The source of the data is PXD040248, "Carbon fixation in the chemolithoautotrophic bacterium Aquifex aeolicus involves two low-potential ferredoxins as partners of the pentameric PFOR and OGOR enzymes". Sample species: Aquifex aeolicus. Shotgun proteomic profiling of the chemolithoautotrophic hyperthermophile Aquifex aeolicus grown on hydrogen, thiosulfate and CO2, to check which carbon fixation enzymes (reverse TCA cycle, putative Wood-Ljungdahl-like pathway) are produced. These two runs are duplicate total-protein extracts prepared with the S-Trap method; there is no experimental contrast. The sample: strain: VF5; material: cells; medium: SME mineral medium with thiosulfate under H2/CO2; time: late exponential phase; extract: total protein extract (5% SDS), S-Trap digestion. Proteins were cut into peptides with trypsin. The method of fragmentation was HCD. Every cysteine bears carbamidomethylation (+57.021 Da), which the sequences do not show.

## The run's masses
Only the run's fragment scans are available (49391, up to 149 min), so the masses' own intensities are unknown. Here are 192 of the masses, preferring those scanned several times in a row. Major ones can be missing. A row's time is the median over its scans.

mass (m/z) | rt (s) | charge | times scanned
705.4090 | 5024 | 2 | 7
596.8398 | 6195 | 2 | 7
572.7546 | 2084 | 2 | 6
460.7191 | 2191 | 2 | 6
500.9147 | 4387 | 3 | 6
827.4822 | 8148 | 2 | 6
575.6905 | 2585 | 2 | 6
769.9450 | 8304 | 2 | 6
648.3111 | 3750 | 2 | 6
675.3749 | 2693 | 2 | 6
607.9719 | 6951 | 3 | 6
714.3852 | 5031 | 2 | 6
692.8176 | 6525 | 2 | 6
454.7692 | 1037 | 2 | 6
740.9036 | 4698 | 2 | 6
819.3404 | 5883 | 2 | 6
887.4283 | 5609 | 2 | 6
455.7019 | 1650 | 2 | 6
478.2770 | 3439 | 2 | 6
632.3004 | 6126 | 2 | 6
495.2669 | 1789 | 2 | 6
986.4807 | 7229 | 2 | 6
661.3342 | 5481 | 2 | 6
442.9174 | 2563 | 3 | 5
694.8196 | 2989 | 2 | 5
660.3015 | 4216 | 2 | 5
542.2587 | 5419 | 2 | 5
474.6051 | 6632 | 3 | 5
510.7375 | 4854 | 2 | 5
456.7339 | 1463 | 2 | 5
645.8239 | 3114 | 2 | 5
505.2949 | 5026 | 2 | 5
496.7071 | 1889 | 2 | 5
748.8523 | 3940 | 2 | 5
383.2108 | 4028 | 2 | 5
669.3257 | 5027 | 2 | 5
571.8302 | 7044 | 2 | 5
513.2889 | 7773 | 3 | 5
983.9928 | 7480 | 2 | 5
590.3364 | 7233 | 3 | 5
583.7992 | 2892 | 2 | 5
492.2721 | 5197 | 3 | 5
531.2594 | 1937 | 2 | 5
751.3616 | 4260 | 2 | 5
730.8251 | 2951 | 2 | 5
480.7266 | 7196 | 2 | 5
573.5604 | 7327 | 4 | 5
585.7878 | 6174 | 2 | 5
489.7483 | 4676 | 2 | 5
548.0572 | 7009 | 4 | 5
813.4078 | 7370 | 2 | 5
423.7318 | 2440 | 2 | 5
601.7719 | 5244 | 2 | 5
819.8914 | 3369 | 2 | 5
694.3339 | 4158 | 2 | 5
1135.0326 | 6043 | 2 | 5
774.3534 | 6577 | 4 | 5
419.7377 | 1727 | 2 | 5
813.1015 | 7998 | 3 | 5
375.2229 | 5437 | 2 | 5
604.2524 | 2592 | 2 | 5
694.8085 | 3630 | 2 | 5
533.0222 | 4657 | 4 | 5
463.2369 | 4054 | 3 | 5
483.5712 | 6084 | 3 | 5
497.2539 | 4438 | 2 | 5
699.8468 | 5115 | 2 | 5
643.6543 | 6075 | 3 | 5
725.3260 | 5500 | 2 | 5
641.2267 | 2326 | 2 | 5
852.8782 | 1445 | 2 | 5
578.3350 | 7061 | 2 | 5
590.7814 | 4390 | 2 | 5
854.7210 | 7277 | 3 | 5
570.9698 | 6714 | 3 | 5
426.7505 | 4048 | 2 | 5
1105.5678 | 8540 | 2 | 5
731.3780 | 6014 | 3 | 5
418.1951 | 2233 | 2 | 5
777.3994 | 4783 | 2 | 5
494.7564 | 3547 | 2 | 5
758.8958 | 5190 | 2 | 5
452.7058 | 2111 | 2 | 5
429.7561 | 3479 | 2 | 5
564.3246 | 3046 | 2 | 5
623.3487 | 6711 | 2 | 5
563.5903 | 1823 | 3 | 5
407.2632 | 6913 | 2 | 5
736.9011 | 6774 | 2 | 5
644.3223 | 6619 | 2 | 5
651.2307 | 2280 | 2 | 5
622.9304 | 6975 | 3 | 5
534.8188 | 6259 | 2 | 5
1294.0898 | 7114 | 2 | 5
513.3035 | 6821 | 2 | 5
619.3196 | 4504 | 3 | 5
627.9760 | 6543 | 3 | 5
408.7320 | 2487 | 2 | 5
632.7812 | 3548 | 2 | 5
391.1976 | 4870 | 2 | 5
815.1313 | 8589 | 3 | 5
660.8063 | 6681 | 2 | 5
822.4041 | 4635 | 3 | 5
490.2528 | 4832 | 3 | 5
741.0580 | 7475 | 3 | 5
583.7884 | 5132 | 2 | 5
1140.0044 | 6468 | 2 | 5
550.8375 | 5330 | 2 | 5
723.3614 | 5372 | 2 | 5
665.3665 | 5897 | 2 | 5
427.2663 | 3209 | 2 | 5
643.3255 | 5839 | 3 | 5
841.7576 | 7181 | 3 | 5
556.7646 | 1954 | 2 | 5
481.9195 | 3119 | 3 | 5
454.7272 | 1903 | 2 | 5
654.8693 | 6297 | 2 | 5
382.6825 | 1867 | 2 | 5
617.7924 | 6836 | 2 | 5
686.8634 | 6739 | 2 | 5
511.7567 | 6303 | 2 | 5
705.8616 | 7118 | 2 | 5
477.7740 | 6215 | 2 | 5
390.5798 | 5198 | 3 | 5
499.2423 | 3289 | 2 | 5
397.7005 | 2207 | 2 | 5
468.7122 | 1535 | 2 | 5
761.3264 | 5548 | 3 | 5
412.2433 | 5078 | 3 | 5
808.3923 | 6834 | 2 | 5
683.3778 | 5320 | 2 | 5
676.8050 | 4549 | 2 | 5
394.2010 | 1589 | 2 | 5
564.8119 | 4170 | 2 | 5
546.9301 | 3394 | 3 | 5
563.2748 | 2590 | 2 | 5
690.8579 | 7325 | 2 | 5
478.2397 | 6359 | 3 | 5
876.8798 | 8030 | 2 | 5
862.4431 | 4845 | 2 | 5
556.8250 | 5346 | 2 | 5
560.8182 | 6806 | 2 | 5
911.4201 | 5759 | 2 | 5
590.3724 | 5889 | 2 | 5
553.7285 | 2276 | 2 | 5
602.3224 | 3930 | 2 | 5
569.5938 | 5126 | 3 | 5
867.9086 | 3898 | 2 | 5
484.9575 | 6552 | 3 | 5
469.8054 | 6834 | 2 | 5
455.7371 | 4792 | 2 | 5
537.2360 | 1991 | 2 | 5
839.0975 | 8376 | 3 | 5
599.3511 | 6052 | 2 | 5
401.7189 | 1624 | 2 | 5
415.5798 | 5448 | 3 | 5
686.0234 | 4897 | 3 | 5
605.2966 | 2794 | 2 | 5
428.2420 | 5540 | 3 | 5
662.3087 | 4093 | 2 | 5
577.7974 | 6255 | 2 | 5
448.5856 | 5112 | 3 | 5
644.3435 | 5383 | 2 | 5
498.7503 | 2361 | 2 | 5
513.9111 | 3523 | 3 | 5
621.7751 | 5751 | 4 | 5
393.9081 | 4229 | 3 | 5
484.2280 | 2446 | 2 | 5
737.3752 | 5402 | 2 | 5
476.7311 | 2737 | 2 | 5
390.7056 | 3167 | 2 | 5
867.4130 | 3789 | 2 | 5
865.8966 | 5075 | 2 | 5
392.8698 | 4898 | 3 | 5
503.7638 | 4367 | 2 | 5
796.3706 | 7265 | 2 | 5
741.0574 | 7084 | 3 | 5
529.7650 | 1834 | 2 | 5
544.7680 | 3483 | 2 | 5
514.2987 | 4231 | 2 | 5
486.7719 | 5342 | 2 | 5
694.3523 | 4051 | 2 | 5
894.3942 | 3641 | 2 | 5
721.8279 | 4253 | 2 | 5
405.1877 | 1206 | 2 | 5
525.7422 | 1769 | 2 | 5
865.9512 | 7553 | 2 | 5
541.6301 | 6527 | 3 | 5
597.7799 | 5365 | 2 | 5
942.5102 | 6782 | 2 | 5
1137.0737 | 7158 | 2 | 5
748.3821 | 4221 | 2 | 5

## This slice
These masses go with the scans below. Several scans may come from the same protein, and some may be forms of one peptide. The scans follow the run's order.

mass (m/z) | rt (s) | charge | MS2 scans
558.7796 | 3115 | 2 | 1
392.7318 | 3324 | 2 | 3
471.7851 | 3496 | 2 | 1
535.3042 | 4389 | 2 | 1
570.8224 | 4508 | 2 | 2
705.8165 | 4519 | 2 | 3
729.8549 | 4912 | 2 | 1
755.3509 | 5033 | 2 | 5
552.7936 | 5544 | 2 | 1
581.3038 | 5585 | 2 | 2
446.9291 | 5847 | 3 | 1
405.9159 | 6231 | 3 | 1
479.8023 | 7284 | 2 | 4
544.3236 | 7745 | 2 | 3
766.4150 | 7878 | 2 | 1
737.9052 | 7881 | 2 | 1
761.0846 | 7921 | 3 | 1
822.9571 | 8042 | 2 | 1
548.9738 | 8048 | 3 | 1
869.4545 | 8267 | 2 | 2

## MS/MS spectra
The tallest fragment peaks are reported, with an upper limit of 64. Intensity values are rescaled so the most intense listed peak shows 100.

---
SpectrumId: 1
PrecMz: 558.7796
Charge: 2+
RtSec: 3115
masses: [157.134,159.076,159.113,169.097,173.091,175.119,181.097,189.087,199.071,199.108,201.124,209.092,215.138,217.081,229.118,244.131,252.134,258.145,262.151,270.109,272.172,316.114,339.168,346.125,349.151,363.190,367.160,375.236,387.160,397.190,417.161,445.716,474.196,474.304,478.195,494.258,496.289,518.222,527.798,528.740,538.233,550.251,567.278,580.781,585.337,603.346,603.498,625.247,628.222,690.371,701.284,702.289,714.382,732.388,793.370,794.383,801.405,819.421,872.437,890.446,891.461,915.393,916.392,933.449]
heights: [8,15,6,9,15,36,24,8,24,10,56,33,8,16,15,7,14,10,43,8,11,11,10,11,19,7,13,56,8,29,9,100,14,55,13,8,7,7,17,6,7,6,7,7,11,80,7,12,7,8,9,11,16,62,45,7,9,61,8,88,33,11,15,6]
Top hit: EPASEEVLSR - 99%
From: D-3-phosphoglycerate dehydrogenase (serA, O67741)
Labelled peaks:
internal AS	159.08
internal PA	169.10
y1	175.12
internal SE-CO	189.09
internal SE-H2O	199.07
a2	199.11
internal LS	201.12
b2-H2O	209.09
internal SE	217.08
internal EV	229.12
y2	262.15
internal SEE	346.13
b4-H2O	367.16
y3	375.24
internal ASEE	417.16
y4	474.30
y9²⁺	494.26
y5-H2O	585.34
y5	603.35
b6-H2O	625.25
y6-H2O	714.38
y6	732.39
y7-H2O	801.41
y7	819.42

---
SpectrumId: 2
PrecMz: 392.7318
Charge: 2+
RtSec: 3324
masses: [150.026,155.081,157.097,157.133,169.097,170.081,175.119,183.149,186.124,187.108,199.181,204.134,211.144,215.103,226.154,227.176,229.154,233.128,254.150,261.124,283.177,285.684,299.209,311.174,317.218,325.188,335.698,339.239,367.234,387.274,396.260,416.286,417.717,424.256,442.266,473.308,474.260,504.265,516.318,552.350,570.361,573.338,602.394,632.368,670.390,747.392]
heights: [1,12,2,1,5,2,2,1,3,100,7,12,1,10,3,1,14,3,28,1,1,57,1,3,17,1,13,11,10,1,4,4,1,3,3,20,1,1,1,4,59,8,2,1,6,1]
Top hit: DVPGVIGK - 99%
From: D-3-phosphoglycerate dehydrogenase (serA, O67741)
Labelled peaks:
internal PG	155.08
internal GV	157.10
y2-H2O	186.12
a2	187.11
y2	204.13
b2	215.10
internal VPG	254.15
y6²⁺	285.68
y3-H2O	299.21
y3	317.22
internal PGVI	367.23
y4	416.29
internal PGVIG	424.26
y5	473.31
y6	570.36

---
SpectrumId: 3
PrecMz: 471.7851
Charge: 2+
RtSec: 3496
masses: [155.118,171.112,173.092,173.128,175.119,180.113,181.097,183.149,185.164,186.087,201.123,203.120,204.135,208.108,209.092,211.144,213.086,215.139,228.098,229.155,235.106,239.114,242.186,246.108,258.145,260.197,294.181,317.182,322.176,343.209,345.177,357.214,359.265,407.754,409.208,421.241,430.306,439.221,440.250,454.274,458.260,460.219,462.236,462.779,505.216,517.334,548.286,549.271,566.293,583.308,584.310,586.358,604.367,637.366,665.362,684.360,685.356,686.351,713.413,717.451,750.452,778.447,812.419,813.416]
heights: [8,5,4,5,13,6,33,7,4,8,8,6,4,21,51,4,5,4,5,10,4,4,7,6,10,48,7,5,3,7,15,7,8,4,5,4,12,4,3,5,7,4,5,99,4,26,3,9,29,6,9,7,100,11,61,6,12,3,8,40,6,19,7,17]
Top hit: QPISSAVLK - 99%
From: D-3-phosphoglycerate dehydrogenase (serA, O67741)
Labelled peaks:
internal AV	171.11
internal IS-CO	173.13
internal PI-CO	183.15
internal IS	201.12
b2-H2O	208.11
b2-NH3	209.09
internal PI	211.14
internal SSA-H2O	228.10
y2-H2O	242.19
internal SSA	246.11
internal SAV	258.15
y2	260.20
b3-NH3	322.18
internal SSAV	345.18
y3	359.27
y8²⁺	407.75
b4-NH3	409.21
y4	430.31
precursor-H2O²⁺	462.78
y5	517.33
b6-H2O	566.29
y6-H2O	586.36
y6	604.37
b7-H2O	665.36
y7	717.45
b8-H2O	778.45

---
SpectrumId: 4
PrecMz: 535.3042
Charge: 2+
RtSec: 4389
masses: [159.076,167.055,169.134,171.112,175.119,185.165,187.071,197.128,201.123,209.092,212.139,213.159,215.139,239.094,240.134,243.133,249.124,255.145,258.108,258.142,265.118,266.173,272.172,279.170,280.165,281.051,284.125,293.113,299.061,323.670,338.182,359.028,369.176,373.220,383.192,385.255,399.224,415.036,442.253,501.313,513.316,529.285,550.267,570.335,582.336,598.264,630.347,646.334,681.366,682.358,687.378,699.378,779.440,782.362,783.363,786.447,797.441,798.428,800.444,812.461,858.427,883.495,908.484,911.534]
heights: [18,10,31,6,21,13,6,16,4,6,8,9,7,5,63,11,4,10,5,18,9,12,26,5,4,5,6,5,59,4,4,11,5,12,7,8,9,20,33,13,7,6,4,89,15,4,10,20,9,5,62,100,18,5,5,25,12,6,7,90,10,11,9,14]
Top hit: GTVLEGQIPR - 99%
From: D-3-phosphoglycerate dehydrogenase (serA, O67741)
Labelled peaks:
b2	159.08
y1	175.12
internal VL-CO	185.17
internal EG	187.07
internal TV	201.12
internal VL	213.16
internal LE-CO	215.14
b3-H2O	240.13
internal LE	243.13
y2-NH3	255.15
b3	258.14
y2	272.17
y3	385.26
internal VLEG	399.22
y4	513.32
y5	570.34
y6-H2O	681.37
y6-NH3	682.36
y6	699.38
b8	798.43
y7	812.46
y8	911.53

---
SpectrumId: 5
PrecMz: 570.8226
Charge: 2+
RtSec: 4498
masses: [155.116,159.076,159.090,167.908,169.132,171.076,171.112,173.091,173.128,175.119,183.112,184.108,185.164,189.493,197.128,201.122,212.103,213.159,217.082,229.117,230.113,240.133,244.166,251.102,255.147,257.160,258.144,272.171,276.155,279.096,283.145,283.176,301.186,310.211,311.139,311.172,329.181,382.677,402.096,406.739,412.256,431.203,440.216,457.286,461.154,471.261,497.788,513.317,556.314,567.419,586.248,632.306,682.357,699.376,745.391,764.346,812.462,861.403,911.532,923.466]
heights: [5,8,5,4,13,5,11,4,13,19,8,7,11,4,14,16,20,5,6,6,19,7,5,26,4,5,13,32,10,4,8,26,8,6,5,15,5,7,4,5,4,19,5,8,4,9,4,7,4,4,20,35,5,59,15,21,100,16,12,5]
Against scan 4, this peptide measures about 71.04 Da heavier. The peaks in common include scan 4's y1, y2, y4, y6, y7 and y8. Shifted by that mass: that scan's b2 to 230.11 (b3 here), b3 to 329.18 (b4 here).
Top hit: AGTVLEGQIPR - 99%
From: D-3-phosphoglycerate dehydrogenase (serA, O67741)
Labelled peaks:
internal GT	159.08
internal TV-CO	173.13
y1	175.12
internal TV-H2O	183.11
internal VL-CO	185.16
internal TV	201.12
b3-H2O	212.10
internal VL	213.16
b3	230.11
internal GTV-H2O	240.13
y2-NH3	255.15
internal GTV	258.14
y2	272.17
a4	301.19
b4-H2O	311.17
b4	329.18
y7²⁺	406.74
y9-H2O²⁺	497.79
y4	513.32
y6-NH3	682.36
y6	699.38
y7	812.46
y8	911.53

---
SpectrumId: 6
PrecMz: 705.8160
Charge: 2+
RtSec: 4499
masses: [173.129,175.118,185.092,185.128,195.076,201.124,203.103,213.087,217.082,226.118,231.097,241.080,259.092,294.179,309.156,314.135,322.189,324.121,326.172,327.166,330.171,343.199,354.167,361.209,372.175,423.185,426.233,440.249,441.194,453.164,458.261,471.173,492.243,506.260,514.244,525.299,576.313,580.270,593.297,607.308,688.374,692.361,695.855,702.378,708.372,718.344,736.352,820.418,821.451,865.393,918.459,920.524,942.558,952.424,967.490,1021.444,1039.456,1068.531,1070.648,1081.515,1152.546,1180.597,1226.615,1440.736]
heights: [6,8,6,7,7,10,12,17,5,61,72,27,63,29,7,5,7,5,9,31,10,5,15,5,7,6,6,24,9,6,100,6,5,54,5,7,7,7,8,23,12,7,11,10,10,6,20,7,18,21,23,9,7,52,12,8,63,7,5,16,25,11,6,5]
Top hit: EELSSEETPDFK - 99%
From: D-3-phosphoglycerate dehydrogenase (serA, O67741)
Labelled peaks:
internal LS-CO	173.13
internal PD-CO	185.09
internal LS	201.12
internal PD	213.09
internal SE	217.08
a2	231.10
b2-H2O	241.08
b2	259.09
y2	294.18
internal TPD	314.14
b3-H2O	354.17
b3	372.18
b4-H2O	441.19
y4	506.26
y5	607.31
y6-H2O	718.34
y6	736.35
y7	865.39
y8	952.42
y9-H2O	1021.44
y9	1039.46
y10	1152.55

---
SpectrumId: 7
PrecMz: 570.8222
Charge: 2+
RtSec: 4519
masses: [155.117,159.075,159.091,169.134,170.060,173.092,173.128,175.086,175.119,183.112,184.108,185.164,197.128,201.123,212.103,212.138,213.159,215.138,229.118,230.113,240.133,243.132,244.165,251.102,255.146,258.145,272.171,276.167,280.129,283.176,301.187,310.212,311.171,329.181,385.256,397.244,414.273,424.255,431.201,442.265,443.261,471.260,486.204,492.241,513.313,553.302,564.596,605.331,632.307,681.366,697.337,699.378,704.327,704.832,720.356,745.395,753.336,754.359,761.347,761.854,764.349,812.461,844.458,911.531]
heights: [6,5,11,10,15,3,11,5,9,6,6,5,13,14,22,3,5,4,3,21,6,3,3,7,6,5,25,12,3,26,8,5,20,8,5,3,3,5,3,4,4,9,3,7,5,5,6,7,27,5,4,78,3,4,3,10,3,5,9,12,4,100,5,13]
Same precursor as scan 5 and at about the same time. The peaks in common include that scan's b3, b4, y1, y2, y4, y6, y7 and y8.
Top hit: AGTVLEGQIPR - 99%
From: D-3-phosphoglycerate dehydrogenase (serA, O67741)
Labelled peaks:
internal GT	159.08
internal TV-CO	173.13
y1	175.12
internal TV-H2O	183.11
internal VL-CO	185.16
internal TV	201.12
b3-H2O	212.10
internal VL	213.16
internal LE-CO	215.14
b3	230.11
internal GTV-H2O	240.13
internal LE	243.13
y2-NH3	255.15
internal GTV	258.15
y2	272.17
a4	301.19
b4-H2O	311.17
b4	329.18
y3	385.26
a5	414.27
b5-H2O	424.26
b5	442.27
y4	513.31
b6-H2O	553.30
y6-H2O	681.37
y6	699.38
y7	812.46
y8	911.53

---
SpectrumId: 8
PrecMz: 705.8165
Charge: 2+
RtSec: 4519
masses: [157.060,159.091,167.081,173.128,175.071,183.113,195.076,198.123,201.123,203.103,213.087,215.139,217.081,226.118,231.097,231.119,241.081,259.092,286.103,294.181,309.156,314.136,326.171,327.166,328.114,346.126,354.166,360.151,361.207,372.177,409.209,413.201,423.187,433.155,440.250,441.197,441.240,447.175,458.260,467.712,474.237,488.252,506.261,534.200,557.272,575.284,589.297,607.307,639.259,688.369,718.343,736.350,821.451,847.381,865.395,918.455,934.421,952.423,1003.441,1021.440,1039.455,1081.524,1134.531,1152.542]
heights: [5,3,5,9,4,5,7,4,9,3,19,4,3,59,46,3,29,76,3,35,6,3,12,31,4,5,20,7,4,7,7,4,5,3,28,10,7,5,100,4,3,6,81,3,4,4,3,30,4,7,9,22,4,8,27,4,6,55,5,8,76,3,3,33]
The same precursor as scan 6 and at about the same time. Recurring here: that scan's y2, y4, y5, y6, y7, y8, y9 and y10.
Top hit: EELSSEETPDFK - 99%
From: D-3-phosphoglycerate dehydrogenase (serA, O67741)
Labelled peaks:
internal SS-H2O	157.06
internal LS-CO	173.13
internal SS	175.07
internal LS-H2O	183.11
internal LS	201.12
internal PD	213.09
internal SE	217.08
a2	231.10
b2-H2O	241.08
b2	259.09
y2	294.18
internal TPD	314.14
internal SEE-H2O	328.11
internal SEE	346.13
b3-H2O	354.17
b3	372.18
y3	409.21
internal SSEE	433.16
b4-H2O	441.20
internal SEET	447.18
y8-H2O²⁺	467.71
y4-H2O	488.25
y4	506.26
y5-H2O	589.30
y5	607.31
y6-H2O	718.34
y6	736.35
y7-H2O	847.38
y7	865.40
y8-H2O	934.42
y8	952.42
y9-H2O	1021.44
y9	1039.46
y10-H2O	1134.53
y10	1152.54

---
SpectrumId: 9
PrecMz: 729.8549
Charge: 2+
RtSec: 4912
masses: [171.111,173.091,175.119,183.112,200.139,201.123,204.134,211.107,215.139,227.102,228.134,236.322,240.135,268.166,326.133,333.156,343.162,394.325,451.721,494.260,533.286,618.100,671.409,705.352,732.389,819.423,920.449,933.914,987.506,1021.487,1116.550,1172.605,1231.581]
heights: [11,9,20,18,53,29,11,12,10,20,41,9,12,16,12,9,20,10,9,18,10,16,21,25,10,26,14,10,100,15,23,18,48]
Against scan 1, this peptide measures about 342.15 Da heavier. Shared peaks include that scan's y1, y6, y7 and y9²⁺.
Top hit: NLDEPASEEVLSR - 99%
From: D-3-phosphoglycerate dehydrogenase (serA, O67741)
Labelled peaks:
y1	175.12
internal LS-H2O	183.11
a2	200.14
internal LS	201.12
b2-NH3	211.11
internal EP	227.10
b2	228.13
b3-NH3	326.13
b3	343.16
y9²⁺	494.26
y6	732.39
y7	819.42
y9	987.51
y10	1116.55
y11	1231.58

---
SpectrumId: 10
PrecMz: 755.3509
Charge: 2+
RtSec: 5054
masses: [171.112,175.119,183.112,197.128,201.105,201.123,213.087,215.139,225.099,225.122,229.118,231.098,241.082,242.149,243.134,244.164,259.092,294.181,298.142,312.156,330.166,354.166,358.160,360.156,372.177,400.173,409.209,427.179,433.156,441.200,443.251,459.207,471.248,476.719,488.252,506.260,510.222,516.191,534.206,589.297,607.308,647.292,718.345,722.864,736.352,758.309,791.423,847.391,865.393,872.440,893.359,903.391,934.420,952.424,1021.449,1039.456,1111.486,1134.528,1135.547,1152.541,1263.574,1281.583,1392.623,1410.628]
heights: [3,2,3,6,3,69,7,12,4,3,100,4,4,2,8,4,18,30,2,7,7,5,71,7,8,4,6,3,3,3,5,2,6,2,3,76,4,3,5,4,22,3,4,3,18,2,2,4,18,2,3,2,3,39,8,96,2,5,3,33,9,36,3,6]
Against scan 8, the neutral mass is about 99.07 Da heavier. Recurring here: that scan's y3, y4, y5, y6, y7, y8, y9 and y10. Shifted by that mass: scan 8's b2 to 358.16 (b3 here), b3 to 471.25 (b4 here).
Top hit: VEELSSEETPDFK - 99%
From: D-3-phosphoglycerate dehydrogenase (serA, O67741)
Labelled peaks:
a2	201.12
internal PD	213.09
internal EL-CO	215.14
internal EL-H2O	225.12
b2	229.12
internal ET	231.10
internal EE-H2O	241.08
internal EL	243.13
internal EE	259.09
y2	294.18
a3	330.17
internal EEL-H2O	354.17
b3	358.16
internal PDF	360.16
internal EEL	372.18
y3	409.21
internal SSEE	433.16
a4	443.25
internal EELS	459.21
b4	471.25
y8²⁺	476.72
y4-H2O	488.25
y4	506.26
y5-H2O	589.30
y5	607.31
y6-H2O	718.35
y6	736.35
y7	865.39
b8	903.39
y8-H2O	934.42
y8	952.42
y9-H2O	1021.45
y9	1039.46
y10-H2O	1134.53
y10	1152.54
y11-H2O	1263.57
y11	1281.58
y12-H2O	1392.62
y12	1410.63

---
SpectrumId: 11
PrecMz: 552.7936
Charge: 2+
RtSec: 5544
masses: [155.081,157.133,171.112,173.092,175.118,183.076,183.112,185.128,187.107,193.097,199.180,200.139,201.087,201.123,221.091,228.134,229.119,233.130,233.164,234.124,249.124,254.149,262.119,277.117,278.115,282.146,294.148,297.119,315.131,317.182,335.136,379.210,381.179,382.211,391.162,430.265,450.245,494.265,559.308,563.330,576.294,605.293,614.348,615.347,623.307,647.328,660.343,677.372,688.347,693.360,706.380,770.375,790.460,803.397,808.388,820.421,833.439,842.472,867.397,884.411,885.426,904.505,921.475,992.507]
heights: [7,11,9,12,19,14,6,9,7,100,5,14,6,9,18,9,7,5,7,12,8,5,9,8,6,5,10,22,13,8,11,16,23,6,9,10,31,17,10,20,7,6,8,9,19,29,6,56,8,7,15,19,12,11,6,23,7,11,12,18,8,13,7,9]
Top hit: EANINIAGFR - 99%
From: D-3-phosphoglycerate dehydrogenase (serA, O67741)
Labelled peaks:
a2	173.09
y1	175.12
b2-H2O	183.08
b2	201.09
b3-H2O	297.12
b3	315.13
y3	379.21
y4	450.25
y5	563.33
y6-NH3	660.34
y6	677.37
y7	790.46
y8	904.51

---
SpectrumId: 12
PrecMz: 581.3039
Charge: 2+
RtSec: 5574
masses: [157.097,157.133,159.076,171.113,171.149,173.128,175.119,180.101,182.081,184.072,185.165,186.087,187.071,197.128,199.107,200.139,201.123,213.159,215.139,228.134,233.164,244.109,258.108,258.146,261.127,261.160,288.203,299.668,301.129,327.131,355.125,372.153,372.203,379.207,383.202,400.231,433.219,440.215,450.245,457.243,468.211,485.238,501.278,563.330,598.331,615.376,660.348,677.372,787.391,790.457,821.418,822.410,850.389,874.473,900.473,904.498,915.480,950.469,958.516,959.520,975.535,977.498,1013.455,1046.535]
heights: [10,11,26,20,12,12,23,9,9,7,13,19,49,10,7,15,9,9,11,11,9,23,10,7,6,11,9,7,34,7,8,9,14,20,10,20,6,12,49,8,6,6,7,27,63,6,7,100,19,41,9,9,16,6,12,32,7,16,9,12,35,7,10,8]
Against scan 11, the neutral mass is about 57.02 Da heavier. Shared peaks include scan 11's y1, y3, y4, y5, y6, y7 and y8. Moved by the same mass: scan 11's b2 to 258.11 (b3 here), b3 to 372.15 (b4 here).
Top hit: GEANINIAGFR - 99%
From: D-3-phosphoglycerate dehydrogenase (serA, O67741)
Labelled peaks:
a2	159.08
y1	175.12
internal AN	186.09
b2	187.07
internal NI-CO	200.14
internal NI	228.13
b3	258.11
b4-NH3	355.13
b4	372.15
y3	379.21
y4-NH3	433.22
y4	450.25
a5	457.24
b5-NH3	468.21
b5	485.24
y5	563.33
y6-NH3	660.35
y6	677.37
y7	790.46
b9-H2O	822.41
y8	904.50
y9-NH3	958.52
y9	975.54

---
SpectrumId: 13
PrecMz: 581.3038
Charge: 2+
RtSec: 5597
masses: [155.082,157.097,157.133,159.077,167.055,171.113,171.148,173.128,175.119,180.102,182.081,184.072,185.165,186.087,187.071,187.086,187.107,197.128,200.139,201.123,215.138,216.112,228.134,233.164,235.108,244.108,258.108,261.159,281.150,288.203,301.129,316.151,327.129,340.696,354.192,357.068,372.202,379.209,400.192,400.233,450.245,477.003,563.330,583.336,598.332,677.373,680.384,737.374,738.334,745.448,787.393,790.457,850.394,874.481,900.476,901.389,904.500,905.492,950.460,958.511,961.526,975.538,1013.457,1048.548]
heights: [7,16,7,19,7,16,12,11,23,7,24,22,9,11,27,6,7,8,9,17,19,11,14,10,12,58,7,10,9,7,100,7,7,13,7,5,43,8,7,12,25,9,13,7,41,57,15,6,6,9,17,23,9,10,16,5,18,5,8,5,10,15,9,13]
The same precursor as scan 12 and at about the same time. Shared peaks include that scan's y1, y3, y4, y5, y6, y7, y8 and y9.
Top hit: GEANINIAGFR - 99%
From: D-3-phosphoglycerate dehydrogenase (serA, O67741)
Labelled peaks:
a2	159.08
y1	175.12
b2	187.07
b3	258.11
y3	379.21
y4	450.25
y5	563.33
y6	677.37
y7	790.46
y8	904.50
y9-NH3	958.51
y9	975.54

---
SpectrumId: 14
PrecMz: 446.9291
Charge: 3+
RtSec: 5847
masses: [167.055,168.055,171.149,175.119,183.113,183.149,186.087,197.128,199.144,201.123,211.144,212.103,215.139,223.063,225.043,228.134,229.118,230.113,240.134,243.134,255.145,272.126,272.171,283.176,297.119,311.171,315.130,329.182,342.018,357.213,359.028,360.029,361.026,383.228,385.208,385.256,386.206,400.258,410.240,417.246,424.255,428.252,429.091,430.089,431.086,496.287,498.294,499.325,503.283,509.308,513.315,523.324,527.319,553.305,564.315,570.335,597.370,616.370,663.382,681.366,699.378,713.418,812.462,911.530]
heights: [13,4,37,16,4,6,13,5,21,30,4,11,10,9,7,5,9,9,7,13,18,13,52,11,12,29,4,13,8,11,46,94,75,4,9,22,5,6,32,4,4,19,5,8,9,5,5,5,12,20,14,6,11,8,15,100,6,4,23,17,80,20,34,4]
Compared with scan 5, the neutral mass is about 198.13 Da heavier. Recurring here: that scan's y1, y2, y4, y6, y7 and y8. Moved by the same mass: that scan's b3 to 428.25 (b5 here), b4 to 527.32 (b6 here).
Top hit: VVAGTVLEGQIPR - 99%
From: D-3-phosphoglycerate dehydrogenase (serA, O67741)
Labelled peaks:
a2	171.15
y1	175.12
internal TV-H2O	183.11
internal IP-CO	183.15
internal GQ	186.09
b2	199.14
internal TV	201.12
internal IP	211.14
internal AGT-H2O	212.10
internal LE-CO	215.14
internal VAG	228.13
internal AGT	230.11
internal LE	243.13
y2-NH3	255.15
y2	272.17
internal EGQ-H2O	297.12
internal EGQ	315.13
internal VAGT	329.18
y3	385.26
a5	400.26
b5-H2O	410.24
b5	428.25
y4-NH3	496.29
a6	499.33
b6-H2O	509.31
y4	513.32
b6	527.32
y5-NH3	553.31
y5	570.34
y6-H2O	681.37
y6	699.38
y7	812.46
y8	911.53

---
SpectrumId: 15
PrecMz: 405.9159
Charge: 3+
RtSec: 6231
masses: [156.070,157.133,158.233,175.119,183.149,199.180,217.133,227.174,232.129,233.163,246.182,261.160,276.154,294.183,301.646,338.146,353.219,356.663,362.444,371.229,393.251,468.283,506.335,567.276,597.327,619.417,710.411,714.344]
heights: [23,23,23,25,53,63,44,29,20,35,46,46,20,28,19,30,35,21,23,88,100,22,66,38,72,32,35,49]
Top hit: KEIPEILFVK - 99%
From: D-3-phosphoglycerate dehydrogenase (serA, O67741)
Labelled peaks:
internal IL-CO	199.18
internal IL	227.17
internal LF-CO	233.16
y2	246.18
internal LF	261.16
b3-H2O	353.22
b3	371.23
y3	393.25
b4	468.28
y4	506.34
b5	597.33
y5	619.42
b6	710.41

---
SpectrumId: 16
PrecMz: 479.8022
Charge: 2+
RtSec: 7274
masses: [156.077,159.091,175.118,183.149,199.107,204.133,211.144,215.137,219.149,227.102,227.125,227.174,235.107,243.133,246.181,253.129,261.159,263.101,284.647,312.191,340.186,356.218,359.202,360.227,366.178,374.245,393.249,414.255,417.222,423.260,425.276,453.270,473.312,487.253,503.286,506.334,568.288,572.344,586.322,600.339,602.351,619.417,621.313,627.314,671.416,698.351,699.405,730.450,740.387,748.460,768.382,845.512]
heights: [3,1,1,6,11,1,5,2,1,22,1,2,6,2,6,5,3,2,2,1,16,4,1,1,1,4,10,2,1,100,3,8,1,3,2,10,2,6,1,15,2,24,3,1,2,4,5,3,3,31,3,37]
Against scan 15, this peptide measures about 257.14 Da lighter. Shared peaks include scan 15's y2, y3, y4 and y5. Shifted by that mass: that scan's b4 to 211.14 (b2 here), b5 to 340.19 (b3 here), b6 to 453.27 (b4 here).
Top hit: IPEILFVK - 99%
From: D-3-phosphoglycerate dehydrogenase (serA, O67741)
Labelled peaks:
a2	183.15
internal PE-CO	199.11
b2	211.14
internal EI-CO	215.14
internal PE	227.10
internal IL	227.17
internal EI	243.13
y2	246.18
internal LF	261.16
a3	312.19
b3	340.19
internal EIL	356.22
internal LFV	360.23
internal ILF	374.25
y3	393.25
y7-H2O²⁺	414.26
y7²⁺	423.26
a4	425.28
b4	453.27
internal ILFV	473.31
internal EILF	503.29
y4	506.33
internal PEILF	600.34
y5	619.42
internal PEILFV	699.41
y6-H2O	730.45
y6	748.46
y7	845.51

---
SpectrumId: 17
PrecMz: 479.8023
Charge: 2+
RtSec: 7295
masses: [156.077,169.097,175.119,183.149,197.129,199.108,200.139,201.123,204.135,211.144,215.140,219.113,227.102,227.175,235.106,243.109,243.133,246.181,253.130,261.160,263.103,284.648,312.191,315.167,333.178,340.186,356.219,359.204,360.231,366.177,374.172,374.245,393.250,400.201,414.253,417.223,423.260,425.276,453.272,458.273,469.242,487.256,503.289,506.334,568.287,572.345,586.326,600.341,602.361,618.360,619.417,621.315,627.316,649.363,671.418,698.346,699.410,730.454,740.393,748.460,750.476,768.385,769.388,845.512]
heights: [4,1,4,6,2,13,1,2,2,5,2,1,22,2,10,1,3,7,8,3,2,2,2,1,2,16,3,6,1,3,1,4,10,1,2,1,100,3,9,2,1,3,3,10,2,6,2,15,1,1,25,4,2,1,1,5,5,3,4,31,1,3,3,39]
Same precursor as scan 16 and at about the same time. Recurring here: scan 16's b4, y2, y3, y4, y5, y6, y7 and y7²⁺.
Top hit: IPEILFVK - 99%
From: D-3-phosphoglycerate dehydrogenase (serA, O67741)
Labelled peaks:
a2	183.15
internal PE-CO	199.11
b2	211.14
internal EI-CO	215.14
internal PE	227.10
internal IL	227.18
internal EI	243.13
y2	246.18
internal LF	261.16
a3	312.19
b3	340.19
internal EIL	356.22
internal LFV	360.23
internal ILF	374.25
y3	393.25
y7-H2O²⁺	414.25
y7²⁺	423.26
a4	425.28
b4	453.27
internal EILF	503.29
y4	506.33
internal PEILF	600.34
y5	619.42
internal PEILFV	699.41
y6-H2O	730.45
y6	748.46
y7	845.51

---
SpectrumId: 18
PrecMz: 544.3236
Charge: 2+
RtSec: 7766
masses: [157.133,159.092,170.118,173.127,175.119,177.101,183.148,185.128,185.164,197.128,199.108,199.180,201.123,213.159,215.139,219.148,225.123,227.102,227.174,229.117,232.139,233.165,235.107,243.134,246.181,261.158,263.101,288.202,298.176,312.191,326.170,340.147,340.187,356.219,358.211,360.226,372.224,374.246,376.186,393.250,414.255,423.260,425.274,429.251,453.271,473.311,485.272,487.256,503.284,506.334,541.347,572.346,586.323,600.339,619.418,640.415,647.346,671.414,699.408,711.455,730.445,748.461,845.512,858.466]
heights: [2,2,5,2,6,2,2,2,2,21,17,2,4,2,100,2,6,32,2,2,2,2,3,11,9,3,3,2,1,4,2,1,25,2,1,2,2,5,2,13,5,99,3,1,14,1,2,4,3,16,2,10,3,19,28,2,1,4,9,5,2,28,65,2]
Relative to scan 15, this peptide measures about 128.09 Da lighter. The peaks in common include scan 15's y2, y3, y4 and y5. Shifted by that mass: scan 15's b3 to 243.13 (b2 here), b4 to 340.19 (b3 here).
Top hit: EIPEILFVK - 99%
From: D-3-phosphoglycerate dehydrogenase (serA, O67741)
Labelled peaks:
internal PE-CO	199.11
internal IL-CO	199.18
a2	215.14
b2-H2O	225.12
internal PE	227.10
internal IL	227.17
internal LF-CO	233.17
b2	243.13
y2	246.18
internal LF	261.16
a3	312.19
b3	340.19
internal EIL	356.22
internal LFV	360.23
internal ILF	374.25
y3	393.25
y7-H2O²⁺	414.26
y7²⁺	423.26
internal IPEI	453.27
internal ILFV	473.31
internal EILF	503.28
y4	506.33
internal PEILF	600.34
y5	619.42
internal PEILFV	699.41
y6-H2O	730.45
y6	748.46
y7	845.51

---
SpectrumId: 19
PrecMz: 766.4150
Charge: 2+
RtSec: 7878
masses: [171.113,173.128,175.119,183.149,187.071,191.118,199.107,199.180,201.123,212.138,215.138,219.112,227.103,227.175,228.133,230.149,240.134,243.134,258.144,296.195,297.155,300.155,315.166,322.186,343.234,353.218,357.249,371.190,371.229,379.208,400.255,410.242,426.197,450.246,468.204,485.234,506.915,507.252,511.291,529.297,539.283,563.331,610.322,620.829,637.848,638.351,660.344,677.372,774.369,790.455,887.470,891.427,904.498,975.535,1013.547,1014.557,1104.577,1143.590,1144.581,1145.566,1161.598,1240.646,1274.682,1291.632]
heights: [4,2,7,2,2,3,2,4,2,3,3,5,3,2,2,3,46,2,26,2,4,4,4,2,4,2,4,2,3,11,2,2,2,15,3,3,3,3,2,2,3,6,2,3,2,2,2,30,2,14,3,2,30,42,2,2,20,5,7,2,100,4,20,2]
Relative to scan 12, this peptide measures about 370.22 Da heavier. The peaks in common include that scan's y1, y3, y4, y5, y6, y7, y8 and y9.
Top hit: GSILGEANINIAGFR - 99%
From: D-3-phosphoglycerate dehydrogenase (serA, O67741)
Labelled peaks:
internal LG	171.11
internal SI-CO	173.13
y1	175.12
internal GE	187.07
internal IL-CO	199.18
internal SI	201.12
internal IL	227.18
internal NI	228.13
a3	230.15
b3-H2O	240.13
b3	258.14
internal LGE	300.16
y2	322.19
a4	343.23
b4-H2O	353.22
internal LGEA	371.19
b4	371.23
y3	379.21
b5-H2O	410.24
y4	450.25
b6-H2O	539.28
y5	563.33
b7-H2O	610.32
y12²⁺	637.85
y12²⁺ M+1	638.35
y6-NH3	660.34
y6	677.37
y7	790.46
y8-NH3	887.47
y8	904.50
y9	975.54
y10	1104.58
y11-H2O	1143.59
y11-NH3	1144.58
y11	1161.60
y12	1274.68

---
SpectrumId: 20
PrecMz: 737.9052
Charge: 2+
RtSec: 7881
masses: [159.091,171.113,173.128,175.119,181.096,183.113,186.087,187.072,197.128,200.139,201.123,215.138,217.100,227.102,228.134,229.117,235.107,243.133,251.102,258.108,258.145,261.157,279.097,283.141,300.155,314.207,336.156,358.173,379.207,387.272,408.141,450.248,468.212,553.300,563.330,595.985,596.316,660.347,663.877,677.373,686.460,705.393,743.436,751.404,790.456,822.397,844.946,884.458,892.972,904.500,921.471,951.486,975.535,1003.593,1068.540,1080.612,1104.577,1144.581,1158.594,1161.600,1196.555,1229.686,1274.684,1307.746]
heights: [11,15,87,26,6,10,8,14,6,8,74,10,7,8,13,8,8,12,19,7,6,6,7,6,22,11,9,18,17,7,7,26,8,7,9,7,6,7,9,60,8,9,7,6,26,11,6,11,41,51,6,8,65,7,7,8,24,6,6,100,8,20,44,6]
Compared with scan 19, the neutral mass is about 57.02 Da lighter. Recurring here: that scan's y5, y6, y7, y8, y9, y10, y11 and y12. Moved by the same mass: scan 19's b3 to 201.12 (b2 here), b4 to 314.21 (b3 here).
Top hit: SILGEANINIAGFR - 99%
From: D-3-phosphoglycerate dehydrogenase (serA, O67741)
Labelled peaks:
internal LG	171.11
a2	173.13
y1	175.12
b2-H2O	183.11
internal AN	186.09
internal GE	187.07
internal NI-CO	200.14
b2	201.12
internal NI	228.13
internal GEA	258.11
internal LGE	300.16
b3	314.21
y3	379.21
y4	450.25
b6-H2O	553.30
y5	563.33
y6-NH3	660.35
y6	677.37
y7	790.46
y8	904.50
y9	975.54
y10	1104.58
y11-NH3	1144.58
y11	1161.60
y12	1274.68

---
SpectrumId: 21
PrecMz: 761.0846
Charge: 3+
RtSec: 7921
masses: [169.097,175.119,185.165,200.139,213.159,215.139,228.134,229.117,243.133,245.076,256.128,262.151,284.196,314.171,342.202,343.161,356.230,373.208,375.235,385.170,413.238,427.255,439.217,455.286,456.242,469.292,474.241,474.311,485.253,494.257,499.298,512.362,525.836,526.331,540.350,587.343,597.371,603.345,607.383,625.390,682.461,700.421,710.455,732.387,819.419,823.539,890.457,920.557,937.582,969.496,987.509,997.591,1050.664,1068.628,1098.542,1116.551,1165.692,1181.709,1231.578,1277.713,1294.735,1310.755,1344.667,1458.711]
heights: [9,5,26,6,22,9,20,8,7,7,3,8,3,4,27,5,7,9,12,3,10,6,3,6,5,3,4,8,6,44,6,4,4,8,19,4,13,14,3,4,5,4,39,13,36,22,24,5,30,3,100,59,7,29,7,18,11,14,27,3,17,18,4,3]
Compared with scan 9, the neutral mass is about 822.54 Da heavier. Shared peaks include scan 9's y1, y6, y7, y9, y9²⁺, y10 and y11. Moved by the same mass: that scan's b2 to 1050.66 (b11 here), b3 to 1165.69 (b12 here).
Top hit: KGGIAIGILNLDEPASEEVLSR - 99%
From: D-3-phosphoglycerate dehydrogenase (serA, O67741)
Labelled peaks:
b2-NH3	169.10
y1	175.12
internal LN-CO	200.14
internal LN	228.13
internal LD	229.12
internal DE	245.08
internal PAS	256.13
y2	262.15
internal IGI	284.20
internal NLD	343.16
b4	356.23
y3	375.24
internal EPAS	385.17
internal LNLD	456.24
b10²⁺	469.29
y9-H2O²⁺	485.25
y9²⁺	494.26
b11²⁺	525.84
b6	540.35
b7	597.37
y5	603.35
a8	682.46
b8	710.46
y6	732.39
y7	819.42
b9	823.54
y8	890.46
b10-NH3	920.56
b10	937.58
y9-H2O	969.50
y9	987.51
b11	1050.66
y10-H2O	1098.54
y10	1116.55
b12	1165.69
y11	1231.58
b13-NH3	1277.71
b13	1294.74
y12	1344.67
y13	1458.71
Apparently also in the isolation window: LVEIAPSLILTPEK/2 at m/z 761.96, with b2 213.16, b3 342.20, y3 373.21, b4 455.29, y5 587.34, y6 700.42, y9 997.59, y10 1068.63, y11 1181.71, y12 1310.76

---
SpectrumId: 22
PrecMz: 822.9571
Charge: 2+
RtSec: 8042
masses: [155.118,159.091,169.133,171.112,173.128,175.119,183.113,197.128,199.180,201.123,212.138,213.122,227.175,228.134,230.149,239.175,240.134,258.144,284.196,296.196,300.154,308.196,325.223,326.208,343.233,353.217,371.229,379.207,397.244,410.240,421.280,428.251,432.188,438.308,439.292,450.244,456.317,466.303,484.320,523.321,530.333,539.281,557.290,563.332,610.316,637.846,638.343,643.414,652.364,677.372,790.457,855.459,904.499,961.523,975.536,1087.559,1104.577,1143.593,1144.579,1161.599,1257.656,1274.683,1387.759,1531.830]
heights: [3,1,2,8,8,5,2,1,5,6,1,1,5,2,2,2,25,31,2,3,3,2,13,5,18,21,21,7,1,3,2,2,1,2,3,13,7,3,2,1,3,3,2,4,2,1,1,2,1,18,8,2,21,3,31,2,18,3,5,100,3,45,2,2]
Relative to scan 19, the neutral mass is about 113.08 Da heavier. The peaks in common include that scan's y6, y7, y8, y9, y10, y11, y12 and y12²⁺. Shifted by that mass: scan 19's b3 to 371.23 (b4 here).
Top hit: IGSILGEANINIAGFR - 99%
From: D-3-phosphoglycerate dehydrogenase (serA, O67741)
Labelled peaks:
b2	171.11
internal SI-CO	173.13
y1	175.12
internal SI-H2O	183.11
internal IL-CO	199.18
internal SI	201.12
internal IL	227.18
internal NI	228.13
a3	230.15
b3-H2O	240.13
b3	258.14
internal ILG	284.20
internal LGE	300.15
a4	343.23
b4-H2O	353.22
b4	371.23
y3	379.21
y4	450.24
b5-H2O	466.30
b6-H2O	523.32
y5	563.33
y12²⁺	637.85
y12²⁺ M+1	638.34
b7-H2O	652.36
y6	677.37
y7	790.46
b9	855.46
y8	904.50
y9	975.54
y10-NH3	1087.56
y10	1104.58
y11-H2O	1143.59
y11-NH3	1144.58
y11	1161.60
y12-NH3	1257.66
y12	1274.68
y13	1387.76
y15	1531.83

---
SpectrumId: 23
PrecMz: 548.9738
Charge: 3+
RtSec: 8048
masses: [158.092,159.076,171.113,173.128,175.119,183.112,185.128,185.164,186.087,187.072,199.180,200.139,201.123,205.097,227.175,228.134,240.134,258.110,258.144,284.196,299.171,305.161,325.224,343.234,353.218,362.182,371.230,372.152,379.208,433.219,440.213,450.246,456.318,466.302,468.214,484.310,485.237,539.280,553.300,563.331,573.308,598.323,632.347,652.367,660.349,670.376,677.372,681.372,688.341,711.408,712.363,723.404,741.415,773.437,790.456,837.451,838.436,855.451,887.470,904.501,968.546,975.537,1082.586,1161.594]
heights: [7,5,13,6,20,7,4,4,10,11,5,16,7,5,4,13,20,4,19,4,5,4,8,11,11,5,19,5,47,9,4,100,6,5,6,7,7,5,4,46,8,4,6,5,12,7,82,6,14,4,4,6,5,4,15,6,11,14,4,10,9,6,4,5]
The same neutral mass as scan 22, at another charge and at about the same time. Shared peaks include that scan's y3, y4, y5, y6, y7, y8, y9 and y11.
Top hit: IGSILGEANINIAGFR - 99%
From: D-3-phosphoglycerate dehydrogenase (serA, O67741)
Labelled peaks:
y1-NH3	158.09
internal GE-CO	159.08
b2	171.11
internal SI-CO	173.13
y1	175.12
internal SI-H2O	183.11
internal IA	185.13
internal AN	186.09
internal GE	187.07
internal IL-CO	199.18
internal NI-CO	200.14
internal SI	201.12
internal GF	205.10
internal IL	227.18
internal NI	228.13
b3-H2O	240.13
internal GEA	258.11
b3	258.14
internal ILG	284.20
internal ANI	299.17
y2-NH3	305.16
a4	343.23
b4-H2O	353.22
y3-NH3	362.18
b4	371.23
internal GEAN	372.15
y3	379.21
y4-NH3	433.22
y4	450.25
a5	456.32
b5-H2O	466.30
b5	484.31
y5	563.33
b7-H2O	652.37
y6-NH3	660.35
b7	670.38
y6	677.37
b8-H2O	723.40
b8	741.42
y7-NH3	773.44
y7	790.46
b9-H2O	837.45
b9-NH3	838.44
b9	855.45
y8-NH3	887.47
y8	904.50
b10	968.55
y9	975.54
b11	1082.59
y11	1161.59

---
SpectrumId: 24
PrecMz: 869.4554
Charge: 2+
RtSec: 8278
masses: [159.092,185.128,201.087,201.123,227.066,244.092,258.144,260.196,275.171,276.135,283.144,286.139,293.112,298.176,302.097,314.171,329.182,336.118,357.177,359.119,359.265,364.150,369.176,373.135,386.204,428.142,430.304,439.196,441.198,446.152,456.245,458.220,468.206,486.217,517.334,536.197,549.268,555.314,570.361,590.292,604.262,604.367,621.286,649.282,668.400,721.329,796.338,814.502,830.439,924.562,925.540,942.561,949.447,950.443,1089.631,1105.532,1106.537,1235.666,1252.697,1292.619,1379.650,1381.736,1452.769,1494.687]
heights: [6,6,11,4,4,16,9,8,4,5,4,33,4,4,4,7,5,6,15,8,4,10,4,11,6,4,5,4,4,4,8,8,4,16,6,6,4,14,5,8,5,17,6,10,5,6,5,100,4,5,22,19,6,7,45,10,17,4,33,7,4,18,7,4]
Against scan 3, the neutral mass is about 795.34 Da heavier. Recurring here: that scan's y2, y3, y4, y5 and y6.
Top hit: GDIAEYFQPISSAVLK - 99%
From: D-3-phosphoglycerate dehydrogenase (serA, O67741)
Labelled peaks:
internal IA	185.13
internal AE	201.09
internal IS	201.12
a3	258.14
y2	260.20
internal FQ	276.14
b3	286.14
internal EY	293.11
internal PIS	298.18
internal IAE	314.17
a4	329.18
b4	357.18
y3	359.27
internal AEY	364.15
y4	430.30
internal YFQ	439.20
internal PISSA	456.25
b5-H2O	468.21
b5	486.22
y5	517.33
internal PISSAV	555.31
y6	604.37
a6	621.29
b6	649.28
y8	814.50
y9-NH3	925.54
y9	942.56
y10	1089.63
y11-NH3	1235.67
y11	1252.70
b13	1379.65
y12	1381.74
y13	1452.77
Apparently also in the isolation window: DQDSWGVDLMWEQK/2 at m/z 868.88, with b2 244.09, y2 275.17, b3 359.12, b4 446.15, y4 590.29, y5 721.33, y7 949.45, y9 1105.53

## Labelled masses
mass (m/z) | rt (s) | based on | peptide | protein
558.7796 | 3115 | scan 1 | EPASEEVLSR | serA
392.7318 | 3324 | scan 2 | DVPGVIGK | serA
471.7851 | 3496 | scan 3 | QPISSAVLK | serA
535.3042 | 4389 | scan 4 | GTVLEGQIPR | serA
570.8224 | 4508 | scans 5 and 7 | AGTVLEGQIPR | serA
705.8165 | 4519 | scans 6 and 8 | EELSSEETPDFK | serA
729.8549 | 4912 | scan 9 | NLDEPASEEVLSR | serA
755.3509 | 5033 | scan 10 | VEELSSEETPDFK | serA
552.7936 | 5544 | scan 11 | EANINIAGFR | serA
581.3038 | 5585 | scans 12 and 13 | GEANINIAGFR | serA
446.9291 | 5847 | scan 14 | VVAGTVLEGQIPR | serA
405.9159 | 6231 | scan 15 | KEIPEILFVK | serA
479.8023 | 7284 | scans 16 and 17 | IPEILFVK | serA
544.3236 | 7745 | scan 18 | EIPEILFVK | serA
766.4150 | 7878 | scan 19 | GSILGEANINIAGFR | serA
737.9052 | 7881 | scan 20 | SILGEANINIAGFR | serA
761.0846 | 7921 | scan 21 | KGGIAIGILNLDEPASEEVLSR | serA
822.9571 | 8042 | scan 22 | IGSILGEANINIAGFR | serA
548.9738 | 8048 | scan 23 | IGSILGEANINIAGFR | serA
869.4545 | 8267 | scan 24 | GDIAEYFQPISSAVLK | serA

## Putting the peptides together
- Scans 1, 2, 3, 4, 5, 6, 7, 8, 9, 10, 11, 12, 13, 14, 15, 16, 17, 18, 19, 20, 21, 22, 23 and 24: 19 peptides of D-3-phosphoglycerate dehydrogenase (serA, O67741). These scans cover residues 363-378, 405-417, 432-444, 468-491, 497-518 and 520-529 of its 533 residues.